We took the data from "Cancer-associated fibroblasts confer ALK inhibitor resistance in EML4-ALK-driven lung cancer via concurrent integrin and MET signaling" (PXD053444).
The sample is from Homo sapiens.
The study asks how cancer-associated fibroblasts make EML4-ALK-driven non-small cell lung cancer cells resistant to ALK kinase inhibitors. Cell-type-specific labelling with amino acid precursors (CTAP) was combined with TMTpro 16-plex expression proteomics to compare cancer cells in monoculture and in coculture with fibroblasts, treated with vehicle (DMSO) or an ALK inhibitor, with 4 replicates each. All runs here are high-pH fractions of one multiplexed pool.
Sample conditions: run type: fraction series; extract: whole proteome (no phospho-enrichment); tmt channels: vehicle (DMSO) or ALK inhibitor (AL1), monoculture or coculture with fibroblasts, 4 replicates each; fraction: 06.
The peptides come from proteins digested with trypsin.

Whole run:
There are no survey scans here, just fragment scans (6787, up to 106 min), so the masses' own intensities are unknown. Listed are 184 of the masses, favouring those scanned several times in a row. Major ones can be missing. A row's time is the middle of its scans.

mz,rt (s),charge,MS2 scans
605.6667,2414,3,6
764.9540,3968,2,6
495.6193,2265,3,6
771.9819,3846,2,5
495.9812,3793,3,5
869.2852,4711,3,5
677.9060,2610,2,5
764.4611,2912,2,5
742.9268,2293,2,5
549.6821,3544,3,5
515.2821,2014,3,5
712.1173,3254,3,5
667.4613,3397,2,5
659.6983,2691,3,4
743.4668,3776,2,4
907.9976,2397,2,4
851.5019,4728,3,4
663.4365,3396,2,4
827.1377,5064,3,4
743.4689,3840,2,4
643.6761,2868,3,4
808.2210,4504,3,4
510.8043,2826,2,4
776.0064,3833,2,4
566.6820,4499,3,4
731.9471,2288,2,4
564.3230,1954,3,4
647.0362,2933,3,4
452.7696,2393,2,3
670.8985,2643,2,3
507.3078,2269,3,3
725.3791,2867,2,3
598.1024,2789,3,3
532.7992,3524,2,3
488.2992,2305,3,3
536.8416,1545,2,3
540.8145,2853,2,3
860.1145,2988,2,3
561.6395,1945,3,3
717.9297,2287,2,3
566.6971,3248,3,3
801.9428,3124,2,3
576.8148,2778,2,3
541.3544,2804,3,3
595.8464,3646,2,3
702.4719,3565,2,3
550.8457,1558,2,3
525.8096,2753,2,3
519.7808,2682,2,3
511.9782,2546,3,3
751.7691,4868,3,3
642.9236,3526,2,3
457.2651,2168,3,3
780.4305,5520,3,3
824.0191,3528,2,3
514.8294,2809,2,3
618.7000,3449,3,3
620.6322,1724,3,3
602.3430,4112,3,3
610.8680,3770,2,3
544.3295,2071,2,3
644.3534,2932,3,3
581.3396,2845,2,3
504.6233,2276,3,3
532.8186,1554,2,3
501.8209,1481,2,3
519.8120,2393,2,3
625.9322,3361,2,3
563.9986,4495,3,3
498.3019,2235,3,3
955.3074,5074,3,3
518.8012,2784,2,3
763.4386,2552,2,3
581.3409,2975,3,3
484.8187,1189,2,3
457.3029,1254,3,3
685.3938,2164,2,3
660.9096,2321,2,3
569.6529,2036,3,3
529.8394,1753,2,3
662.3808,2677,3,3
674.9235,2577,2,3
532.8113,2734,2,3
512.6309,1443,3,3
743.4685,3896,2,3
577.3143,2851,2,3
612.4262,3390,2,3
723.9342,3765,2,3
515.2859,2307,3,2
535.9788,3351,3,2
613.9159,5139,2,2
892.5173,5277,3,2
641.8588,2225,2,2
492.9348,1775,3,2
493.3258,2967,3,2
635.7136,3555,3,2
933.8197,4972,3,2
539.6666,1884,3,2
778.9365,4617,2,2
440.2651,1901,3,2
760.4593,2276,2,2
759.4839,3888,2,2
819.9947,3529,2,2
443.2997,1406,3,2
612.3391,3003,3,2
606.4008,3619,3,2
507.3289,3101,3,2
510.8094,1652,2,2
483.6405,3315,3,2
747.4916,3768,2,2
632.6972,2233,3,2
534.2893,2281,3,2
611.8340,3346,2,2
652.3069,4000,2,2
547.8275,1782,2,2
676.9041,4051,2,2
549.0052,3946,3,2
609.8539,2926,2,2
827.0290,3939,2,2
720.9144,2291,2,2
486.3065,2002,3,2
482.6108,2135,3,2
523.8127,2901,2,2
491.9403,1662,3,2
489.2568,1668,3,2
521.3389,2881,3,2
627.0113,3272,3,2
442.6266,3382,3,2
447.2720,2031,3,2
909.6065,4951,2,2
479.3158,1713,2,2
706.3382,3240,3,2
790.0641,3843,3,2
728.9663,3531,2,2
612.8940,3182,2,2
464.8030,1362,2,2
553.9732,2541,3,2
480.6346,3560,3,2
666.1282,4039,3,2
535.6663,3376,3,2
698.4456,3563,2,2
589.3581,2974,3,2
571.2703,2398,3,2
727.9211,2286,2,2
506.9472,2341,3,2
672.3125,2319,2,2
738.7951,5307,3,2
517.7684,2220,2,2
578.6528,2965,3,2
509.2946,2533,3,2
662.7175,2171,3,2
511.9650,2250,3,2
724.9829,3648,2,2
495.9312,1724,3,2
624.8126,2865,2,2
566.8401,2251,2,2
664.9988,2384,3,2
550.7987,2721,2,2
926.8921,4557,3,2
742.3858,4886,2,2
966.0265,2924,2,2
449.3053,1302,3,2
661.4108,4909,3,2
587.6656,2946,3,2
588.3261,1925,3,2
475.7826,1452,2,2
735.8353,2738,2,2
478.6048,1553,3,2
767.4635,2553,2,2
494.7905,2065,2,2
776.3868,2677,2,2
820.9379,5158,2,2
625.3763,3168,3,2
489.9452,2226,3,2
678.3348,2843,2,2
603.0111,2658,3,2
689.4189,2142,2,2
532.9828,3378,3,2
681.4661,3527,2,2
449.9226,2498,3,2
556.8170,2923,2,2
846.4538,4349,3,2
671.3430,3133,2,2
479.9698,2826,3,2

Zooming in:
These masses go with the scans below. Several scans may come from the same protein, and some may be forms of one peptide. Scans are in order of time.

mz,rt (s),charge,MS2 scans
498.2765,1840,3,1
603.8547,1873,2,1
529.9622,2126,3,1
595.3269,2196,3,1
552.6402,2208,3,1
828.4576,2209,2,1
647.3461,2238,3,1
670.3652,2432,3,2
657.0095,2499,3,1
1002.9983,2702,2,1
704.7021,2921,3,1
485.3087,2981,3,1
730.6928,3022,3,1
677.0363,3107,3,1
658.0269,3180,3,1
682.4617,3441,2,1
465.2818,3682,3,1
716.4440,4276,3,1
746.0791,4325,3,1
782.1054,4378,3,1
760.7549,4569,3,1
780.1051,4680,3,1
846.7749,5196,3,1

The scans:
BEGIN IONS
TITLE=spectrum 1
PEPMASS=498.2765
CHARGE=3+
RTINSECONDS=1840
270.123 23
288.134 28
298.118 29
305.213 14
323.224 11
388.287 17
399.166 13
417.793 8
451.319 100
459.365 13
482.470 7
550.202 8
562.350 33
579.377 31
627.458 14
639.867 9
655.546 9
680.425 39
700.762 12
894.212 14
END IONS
Peak labels: -
Match: unassigned

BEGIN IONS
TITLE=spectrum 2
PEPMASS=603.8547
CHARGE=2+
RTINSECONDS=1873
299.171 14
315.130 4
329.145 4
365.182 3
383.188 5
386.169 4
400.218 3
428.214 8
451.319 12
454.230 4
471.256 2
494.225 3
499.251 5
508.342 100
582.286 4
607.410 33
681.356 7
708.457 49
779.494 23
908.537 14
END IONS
Peak labels:
299.171  a3
451.319  y1
471.256  a5
499.251  b5
508.342  y2
681.356  b7-H2O
708.457  y4
Match: (ac)-NGLATSLGK(tmtpro) (prob. 45%); or (ac)-NGLTASLGK(tmtpro) (prob. 10%); or something unlisted (prob. 45%)
The order of two neighbouring residues is in doubt.
Protein: RIMS-binding protein 2 (RIMBP2, O15034), if the peptide is right

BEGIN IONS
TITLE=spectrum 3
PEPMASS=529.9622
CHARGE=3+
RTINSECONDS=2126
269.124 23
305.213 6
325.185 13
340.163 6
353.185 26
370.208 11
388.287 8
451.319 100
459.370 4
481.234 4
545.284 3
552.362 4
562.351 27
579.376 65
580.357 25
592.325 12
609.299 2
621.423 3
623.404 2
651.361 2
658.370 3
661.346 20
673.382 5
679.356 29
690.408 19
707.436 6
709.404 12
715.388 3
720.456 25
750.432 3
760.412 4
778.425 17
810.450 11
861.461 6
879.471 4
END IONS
Peak labels:
305.213  cleaved tag
451.319  y1
562.351  y2-H2O
580.357  y2
592.325  b3
651.361  a4
661.346  b4-H2O
679.356  b4
709.404  y3
750.432  a5
760.412  b5-H2O
778.425  b5
810.450  y4
861.461  b6-H2O
879.471  b6
Match: (tmtpro)-GTESVTEEK(tmtpro) (prob. 99%)
Protein: Signal transducer and activator of transcription 6 (STAT6, P42226)

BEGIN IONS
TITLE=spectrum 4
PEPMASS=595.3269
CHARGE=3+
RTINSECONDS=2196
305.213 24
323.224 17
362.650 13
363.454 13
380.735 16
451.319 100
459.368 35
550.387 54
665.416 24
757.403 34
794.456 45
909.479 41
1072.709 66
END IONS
Peak labels:
305.213  cleaved tag
323.224  b3^2+
380.735  b4^2+
451.319  y1
550.387  y2
665.416  y3
794.456  y4
909.479  y5
Match: (tmtpro)-RALDDDEDVK(tmtpro) (prob. 99%)
Protein: DNA excision repair protein ERCC-5 (ERCC5, P28715)

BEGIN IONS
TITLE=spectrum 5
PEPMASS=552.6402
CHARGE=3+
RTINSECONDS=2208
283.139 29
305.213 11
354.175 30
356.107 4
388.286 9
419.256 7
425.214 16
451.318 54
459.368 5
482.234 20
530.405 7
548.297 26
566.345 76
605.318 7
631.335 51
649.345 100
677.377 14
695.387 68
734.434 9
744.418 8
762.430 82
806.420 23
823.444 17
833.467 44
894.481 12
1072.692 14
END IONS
Peak labels:
305.213  cleaved tag
419.256  b1
451.318  y1
548.297  b2
566.345  y2
631.335  b3-H2O
649.345  b3
677.377  y3-H2O
695.387  y3
734.434  a4
744.418  b4-H2O
762.430  b4
806.420  y4-NH3
823.444  y4
833.467  b5
894.481  y5
Match: (tmtpro)-NETIAQEDK(tmtpro) (prob. 99%)
Protein: Nuclear pore complex protein Nup133 (NUP133, Q8WUM0)

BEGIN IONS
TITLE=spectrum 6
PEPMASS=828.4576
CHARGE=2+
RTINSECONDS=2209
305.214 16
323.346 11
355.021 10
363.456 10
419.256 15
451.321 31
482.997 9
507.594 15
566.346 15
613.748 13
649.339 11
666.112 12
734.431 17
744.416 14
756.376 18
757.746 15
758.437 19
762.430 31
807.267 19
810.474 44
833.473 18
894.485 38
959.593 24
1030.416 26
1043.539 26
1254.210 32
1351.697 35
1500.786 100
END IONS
The same neutral mass as scan 5, at another charge and at about the same time. Shared peaks include scan 5's b1, b3, b4, b5, y1, y2 and y5.
Peak labels:
305.214  cleaved tag
419.256  b1
451.321  y1
566.346  y2
649.339  b3
734.431  a4
744.416  b4-H2O
762.430  b4
833.473  b5
894.485  y5
Match: (tmtpro)-NETIAQEDK(tmtpro) (prob. 99%)
Protein: Nuclear pore complex protein Nup133 (NUP133, Q8WUM0)

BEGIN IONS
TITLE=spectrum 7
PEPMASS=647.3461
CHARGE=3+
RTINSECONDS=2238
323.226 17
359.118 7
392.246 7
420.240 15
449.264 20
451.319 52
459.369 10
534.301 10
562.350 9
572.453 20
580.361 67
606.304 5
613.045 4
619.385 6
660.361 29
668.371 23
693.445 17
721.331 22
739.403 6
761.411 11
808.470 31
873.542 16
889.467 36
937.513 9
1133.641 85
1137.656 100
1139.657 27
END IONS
Peak labels:
359.118  internal NED
392.246  b1
449.264  b2
451.319  y1
562.350  y2-H2O
580.361  y2
660.361  b4
693.445  y3
761.411  b5
808.470  y4
889.467  b6
937.513  y5
Match: (tmtpro)-SGPNTQNEDIEK(tmtpro) (prob. 99%)
Protein: Ribosome biogenesis protein BMS1 homolog (BMS1, Q14692)

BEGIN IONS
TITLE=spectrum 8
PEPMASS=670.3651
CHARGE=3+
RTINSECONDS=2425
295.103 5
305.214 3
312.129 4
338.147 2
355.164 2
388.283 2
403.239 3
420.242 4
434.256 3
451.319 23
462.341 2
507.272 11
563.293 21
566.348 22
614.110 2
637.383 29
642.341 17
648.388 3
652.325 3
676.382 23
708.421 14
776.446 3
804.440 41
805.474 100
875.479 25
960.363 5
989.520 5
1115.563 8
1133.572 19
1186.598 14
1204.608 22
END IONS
Peak labels:
305.214  cleaved tag
403.239  y5^2+
434.256  b1
451.319  y1
563.293  b2
566.348  y2
637.383  y3
648.388  a3
676.382  b3
708.421  y4
776.446  a4
804.440  b4
805.474  y5
875.479  b5
989.520  b6
1115.563  b8-H2O
1133.572  b8
1186.598  b9-H2O
1204.608  b9
Match: (tmtpro)-EELQANGSAPAADK(tmtpro) (prob. 99%)
Protein: Myristoylated alanine-rich C-kinase substrate (MARCKS, P29966)

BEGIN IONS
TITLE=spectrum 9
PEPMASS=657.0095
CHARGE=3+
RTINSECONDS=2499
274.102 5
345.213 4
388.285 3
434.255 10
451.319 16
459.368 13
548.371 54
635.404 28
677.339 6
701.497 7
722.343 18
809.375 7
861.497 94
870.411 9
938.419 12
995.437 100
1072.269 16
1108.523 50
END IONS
Peak labels:
274.102  internal SEG
434.255  b1
451.319  y1
548.371  y2
635.404  y3
722.343  b3
809.375  b4
861.497  y5
938.419  b5
995.437  b6
1108.523  b7
Match: (tmtpro)-EC(cam)QSEGIPESPK(tmtpro) (prob. 99%)
Protein: Integrin beta-1 (ITGB1, P05556)

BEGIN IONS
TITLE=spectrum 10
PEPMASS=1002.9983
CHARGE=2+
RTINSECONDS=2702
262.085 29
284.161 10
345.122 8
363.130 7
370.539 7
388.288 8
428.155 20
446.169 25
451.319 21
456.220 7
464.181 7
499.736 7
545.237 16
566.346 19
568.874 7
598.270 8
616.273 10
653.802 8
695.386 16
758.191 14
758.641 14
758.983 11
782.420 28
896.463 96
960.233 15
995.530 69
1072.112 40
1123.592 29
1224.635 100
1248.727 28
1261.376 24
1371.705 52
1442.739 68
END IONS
Peak labels:
262.085  b2
345.122  b3-H2O
363.130  b3
446.169  b4-H2O
451.319  y1
464.181  b4
545.237  b5-H2O
566.346  y2
616.273  b6-H2O
695.386  y3
782.420  y4
896.463  y5
995.530  y6
1123.592  y7
1224.635  y8
1371.705  y9
1442.739  y10
Match: TC(cam)TTVAFTQVNSEDK(tmtpro) (prob. 99%)
Protein: Large ribosomal subunit protein eL8 (RPL7A, P62424)

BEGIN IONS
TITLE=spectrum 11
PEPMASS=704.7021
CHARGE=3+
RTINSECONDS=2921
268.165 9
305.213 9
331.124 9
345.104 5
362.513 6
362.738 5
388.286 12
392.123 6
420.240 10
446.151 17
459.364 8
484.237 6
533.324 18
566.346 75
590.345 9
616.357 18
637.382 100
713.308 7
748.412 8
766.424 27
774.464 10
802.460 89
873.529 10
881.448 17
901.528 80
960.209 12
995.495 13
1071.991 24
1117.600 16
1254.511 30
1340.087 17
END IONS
Peak labels:
268.165  internal PAV
305.213  cleaved tag
331.124  internal TDN
345.104  internal DND
420.240  b1
446.151  internal TDND
484.237  internal PAVTD
533.324  b2
566.346  y2
616.357  b3-H2O
637.382  y3
748.412  y4-H2O
766.424  y4
774.464  a5
802.460  b5
873.529  a6
881.448  y5
901.528  b6
995.495  y6
1117.600  b8
Match: (tmtpro)-DLTPAVTDNDEADK(tmtpro) (prob. 99%)
Protein: Selenocysteine-specific elongation factor (EEFSEC, P57772)

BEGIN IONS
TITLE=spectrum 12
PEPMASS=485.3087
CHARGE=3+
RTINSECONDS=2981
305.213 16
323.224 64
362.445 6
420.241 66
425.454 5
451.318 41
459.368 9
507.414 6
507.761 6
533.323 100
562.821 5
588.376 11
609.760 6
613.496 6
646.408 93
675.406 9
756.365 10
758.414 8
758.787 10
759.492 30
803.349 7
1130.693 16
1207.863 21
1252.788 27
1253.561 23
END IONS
Peak labels: -
Match: no reliable match

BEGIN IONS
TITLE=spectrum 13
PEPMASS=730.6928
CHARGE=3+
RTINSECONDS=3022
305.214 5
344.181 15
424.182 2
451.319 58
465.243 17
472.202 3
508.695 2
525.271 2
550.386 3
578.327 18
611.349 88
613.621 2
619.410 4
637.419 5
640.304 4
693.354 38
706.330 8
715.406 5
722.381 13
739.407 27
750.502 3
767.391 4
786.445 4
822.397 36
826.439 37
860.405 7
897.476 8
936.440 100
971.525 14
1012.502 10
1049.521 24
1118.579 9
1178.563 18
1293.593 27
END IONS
Peak labels:
305.214  cleaved tag
451.319  y1
465.243  b1
472.202  internal LDEN
578.327  b2
611.349  y2
693.354  b3
722.381  y3-NH3
739.407  y3
822.397  b4
826.439  y4
897.476  y5
936.440  b5
1012.502  y6
1049.521  b6
1178.563  b7
1293.593  b8
Match: (tmtpro)-C(cam)LDENLEDASQC(cam)K(tmtpro) (prob. 99%)
Protein: Cytochrome c oxidase assembly factor 6 homolog (COA6, Q5JTJ3)

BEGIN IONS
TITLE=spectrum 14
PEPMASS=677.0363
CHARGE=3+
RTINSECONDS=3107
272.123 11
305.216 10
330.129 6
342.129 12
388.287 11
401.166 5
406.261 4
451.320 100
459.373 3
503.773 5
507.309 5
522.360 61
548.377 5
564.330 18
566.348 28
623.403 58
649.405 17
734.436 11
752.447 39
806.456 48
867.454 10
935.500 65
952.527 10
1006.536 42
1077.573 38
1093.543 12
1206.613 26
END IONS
Peak labels:
272.123  internal EAA
305.216  cleaved tag
330.129  internal EEA
401.166  internal EEAA
406.261  b1
451.320  y1
503.773  y7-NH3^2+
507.309  b2
522.360  y2
564.330  b3
623.403  y3
734.436  y4-H2O
752.447  y4
806.456  b5
935.500  b6
952.527  y6
1006.536  b7
1077.573  b8
1206.613  b9
Match: (tmtpro)-TTGLEEAAEAETAK(tmtpro) (prob. 99%)
Protein: SRSF protein kinase 2 (SRPK2, P78362)

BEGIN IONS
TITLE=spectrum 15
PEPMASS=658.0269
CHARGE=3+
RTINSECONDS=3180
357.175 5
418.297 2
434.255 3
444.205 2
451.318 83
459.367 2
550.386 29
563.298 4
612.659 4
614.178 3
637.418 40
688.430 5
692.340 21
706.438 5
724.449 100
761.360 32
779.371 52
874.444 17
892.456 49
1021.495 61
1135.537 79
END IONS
Peak labels:
357.175  internal LEN
434.255  b1
444.205  internal SLEN
451.318  y1
550.386  y2
563.298  b2
637.418  y3
692.340  b3
706.438  y4-H2O
724.449  y4
761.360  b4-H2O
779.371  b4
874.444  b5-H2O
892.456  b5
1021.495  b6
1135.537  b7
Match: (tmtpro)-EEESLENISSVK(tmtpro) (prob. 99%)
Protein: Rab3 GTPase-activating protein catalytic subunit (RAB3GAP1, Q15042)

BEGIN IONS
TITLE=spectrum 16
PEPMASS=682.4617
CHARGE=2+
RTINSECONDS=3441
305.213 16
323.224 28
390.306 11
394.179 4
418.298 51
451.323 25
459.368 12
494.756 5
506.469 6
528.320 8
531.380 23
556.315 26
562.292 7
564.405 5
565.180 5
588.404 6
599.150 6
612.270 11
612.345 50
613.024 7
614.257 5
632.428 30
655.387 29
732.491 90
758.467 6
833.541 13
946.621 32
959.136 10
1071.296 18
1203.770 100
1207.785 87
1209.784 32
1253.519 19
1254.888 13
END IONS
Peak labels:
305.213  cleaved tag
390.306  a1
418.298  b1
451.323  y1
531.380  b2
564.405  y2
632.428  b3
732.491  y4
833.541  y5
946.621  y6
Match: (tmtpro)-ILTPALK(tmtpro) (prob. 95%)
Protein: Selenocysteine-specific elongation factor (EEFSEC, P57772)

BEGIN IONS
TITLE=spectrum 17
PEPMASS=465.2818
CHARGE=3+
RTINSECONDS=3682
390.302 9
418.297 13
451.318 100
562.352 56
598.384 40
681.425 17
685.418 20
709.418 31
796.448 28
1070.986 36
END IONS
Peak labels:
390.302  a1
418.297  b1
451.318  y1
562.352  b3
598.384  y2
681.425  a4
685.418  y3
709.418  b4
796.448  b5
Match: (tmtpro)-LSGFSFK(tmtpro) (prob. 98%)
Protein: Myristoylated alanine-rich C-kinase substrate (MARCKS, P29966)

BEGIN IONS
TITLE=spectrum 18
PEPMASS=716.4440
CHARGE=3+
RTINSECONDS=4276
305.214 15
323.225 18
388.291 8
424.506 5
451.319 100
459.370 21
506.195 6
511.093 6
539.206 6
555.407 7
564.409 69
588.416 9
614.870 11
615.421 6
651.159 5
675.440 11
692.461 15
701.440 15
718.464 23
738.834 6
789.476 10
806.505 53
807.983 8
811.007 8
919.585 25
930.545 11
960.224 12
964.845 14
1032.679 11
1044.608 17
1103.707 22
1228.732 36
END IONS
Peak labels:
305.214  cleaved tag
451.319  y1
564.409  y2
614.870  b8^2+
675.440  y3-NH3
692.461  y3
789.476  y4-NH3
806.505  y4
919.585  y5
1032.679  y6
1044.608  b6
1103.707  y7
1228.732  b8
Match: (tmtpro)-LRQNLDALLNQLK(tmtpro) (prob. 99%)
Protein: Cytoplasmic dynein 1 heavy chain 1 (DYNC1H1, Q14204)

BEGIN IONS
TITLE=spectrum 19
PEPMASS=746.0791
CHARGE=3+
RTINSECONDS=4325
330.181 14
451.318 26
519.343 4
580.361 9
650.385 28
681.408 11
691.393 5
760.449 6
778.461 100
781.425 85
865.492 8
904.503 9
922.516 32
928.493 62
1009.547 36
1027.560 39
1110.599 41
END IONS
Peak labels:
451.318  y1
519.343  b2
580.361  y2
650.385  b3
681.408  y3
760.449  y4-H2O
778.461  y4
781.425  b4
865.492  y5
904.503  y6-H2O
922.516  y6
928.493  b5
1009.547  y7
1027.560  b6
1110.599  b7-H2O
Match: (tmtpro)-TLMMFVTVSGSPTEK(tmtpro) (prob. 99%)
Protein: LRP chaperone MESD (MESD, Q14696)

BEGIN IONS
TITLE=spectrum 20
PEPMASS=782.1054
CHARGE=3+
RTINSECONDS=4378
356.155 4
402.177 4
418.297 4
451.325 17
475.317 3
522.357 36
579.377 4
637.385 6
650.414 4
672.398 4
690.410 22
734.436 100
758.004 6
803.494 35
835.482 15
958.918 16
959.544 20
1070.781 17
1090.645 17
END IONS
Peak labels:
418.297  b1
451.325  y1
475.317  b2
522.357  y2
637.385  y3
672.398  b4-H2O
690.410  b4
734.436  y4
803.494  b5
835.482  y5
959.544  b7-H2O
1090.645  b8
Match: (tmtpro)-LGNTISSLFGGGTTPDAK(tmtpro) (prob. 99%)
Protein: Hypoxia up-regulated protein 1 (HYOU1, Q9Y4L1)

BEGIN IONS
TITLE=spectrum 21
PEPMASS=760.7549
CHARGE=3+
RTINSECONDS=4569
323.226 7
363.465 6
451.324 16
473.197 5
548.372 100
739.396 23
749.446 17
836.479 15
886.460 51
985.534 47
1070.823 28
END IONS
Peak labels:
451.324  y1
548.372  y2
739.396  b4
749.446  y4
836.479  y5
886.460  b5
985.534  b6
Match: (tmtpro)-EYAAFVLGAAFSSNPK(tmtpro) (prob. 90%)
Protein: Nucleotide exchange factor SIL1 (SIL1, Q9H173)

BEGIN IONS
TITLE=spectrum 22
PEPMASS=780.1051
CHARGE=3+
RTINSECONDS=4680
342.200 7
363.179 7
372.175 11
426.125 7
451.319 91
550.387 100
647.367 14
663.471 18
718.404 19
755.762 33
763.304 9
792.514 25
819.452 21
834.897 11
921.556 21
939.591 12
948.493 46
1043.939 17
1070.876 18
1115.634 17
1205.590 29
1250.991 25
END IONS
Peak labels:
342.200  internal VLE
372.175  internal LEE
451.319  y1
550.387  y2
647.367  b3
663.471  y3
718.404  b4
792.514  y4
819.452  b5
921.556  y5
948.493  b6
1205.590  b8
Match: (tmtpro)-DINATEEQVLEEIVK(tmtpro) (prob. 99%)
Protein: Acyl-CoA synthetase short-chain family member 3, mitochondrial (ACSS3, Q9H6R3)

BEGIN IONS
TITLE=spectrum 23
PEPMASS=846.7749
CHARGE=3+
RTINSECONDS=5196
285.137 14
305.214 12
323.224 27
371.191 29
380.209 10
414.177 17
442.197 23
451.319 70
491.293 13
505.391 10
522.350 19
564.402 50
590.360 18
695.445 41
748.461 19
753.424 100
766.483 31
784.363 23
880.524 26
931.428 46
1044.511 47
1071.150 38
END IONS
Peak labels:
305.214  cleaved tag
451.319  y1
491.293  b1
564.402  y2
590.360  b2
695.445  y3
753.424  b3
766.483  y4
880.524  y5
Match: (tmtpro)-WVYPSEQMFWNAMLK(tmtpro) (prob. 99%)
Protein: Holocytochrome c-type synthase (HCCS, P53701)

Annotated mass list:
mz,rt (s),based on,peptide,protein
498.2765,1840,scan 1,unknown,-
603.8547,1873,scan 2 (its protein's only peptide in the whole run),(ac)-NGLATSLGK(tmtpro) (only a guess),"RIMBP2, if the peptide is right (rests on one peptide)"
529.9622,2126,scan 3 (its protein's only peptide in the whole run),(tmtpro)-GTESVTEEK(tmtpro),STAT6 (rests on one peptide)
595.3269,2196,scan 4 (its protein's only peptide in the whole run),(tmtpro)-RALDDDEDVK(tmtpro),ERCC5 (rests on one peptide)
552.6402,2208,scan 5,(tmtpro)-NETIAQEDK(tmtpro),NUP133
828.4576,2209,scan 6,(tmtpro)-NETIAQEDK(tmtpro),NUP133
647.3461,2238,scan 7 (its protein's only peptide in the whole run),(tmtpro)-SGPNTQNEDIEK(tmtpro),BMS1 (rests on one peptide)
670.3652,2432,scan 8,(tmtpro)-EELQANGSAPAADK(tmtpro),MARCKS
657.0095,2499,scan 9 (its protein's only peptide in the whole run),(tmtpro)-EC(cam)QSEGIPESPK(tmtpro),ITGB1 (rests on one peptide)
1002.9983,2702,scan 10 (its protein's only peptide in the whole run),TC(cam)TTVAFTQVNSEDK(tmtpro),RPL7A (rests on one peptide)
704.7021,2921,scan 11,(tmtpro)-DLTPAVTDNDEADK(tmtpro),EEFSEC
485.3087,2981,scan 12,unknown,-
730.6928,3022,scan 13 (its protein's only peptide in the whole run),(tmtpro)-C(cam)LDENLEDASQC(cam)K(tmtpro),COA6 (rests on one peptide)
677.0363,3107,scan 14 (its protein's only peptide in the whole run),(tmtpro)-TTGLEEAAEAETAK(tmtpro),SRPK2 (rests on one peptide)
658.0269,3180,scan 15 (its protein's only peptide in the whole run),(tmtpro)-EEESLENISSVK(tmtpro),RAB3GAP1 (rests on one peptide)
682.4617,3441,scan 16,(tmtpro)-ILTPALK(tmtpro),EEFSEC
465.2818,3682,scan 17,(tmtpro)-LSGFSFK(tmtpro),MARCKS
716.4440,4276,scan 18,(tmtpro)-LRQNLDALLNQLK(tmtpro),DYNC1H1
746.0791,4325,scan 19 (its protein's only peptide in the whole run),(tmtpro)-TLMMFVTVSGSPTEK(tmtpro),MESD (rests on one peptide)
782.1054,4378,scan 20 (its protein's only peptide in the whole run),(tmtpro)-LGNTISSLFGGGTTPDAK(tmtpro),HYOU1 (rests on one peptide)
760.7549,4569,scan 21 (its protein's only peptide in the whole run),(tmtpro)-EYAAFVLGAAFSSNPK(tmtpro),SIL1 (rests on one peptide)
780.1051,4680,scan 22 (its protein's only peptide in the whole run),(tmtpro)-DINATEEQVLEEIVK(tmtpro),ACSS3 (rests on one peptide)
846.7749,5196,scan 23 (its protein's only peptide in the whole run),(tmtpro)-WVYPSEQMFWNAMLK(tmtpro),HCCS (rests on one peptide)

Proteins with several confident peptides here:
- Scans 8 and 17: 2 peptides of Myristoylated alanine-rich C-kinase substrate (MARCKS, P29966). These scans cover residues 56-69 and 166-172 of its 332 residues.
- Scans 11 and 16: 2 peptides of Selenocysteine-specific elongation factor (EEFSEC, P57772). These scans cover residues 383-396 and 543-549 of its 596 residues.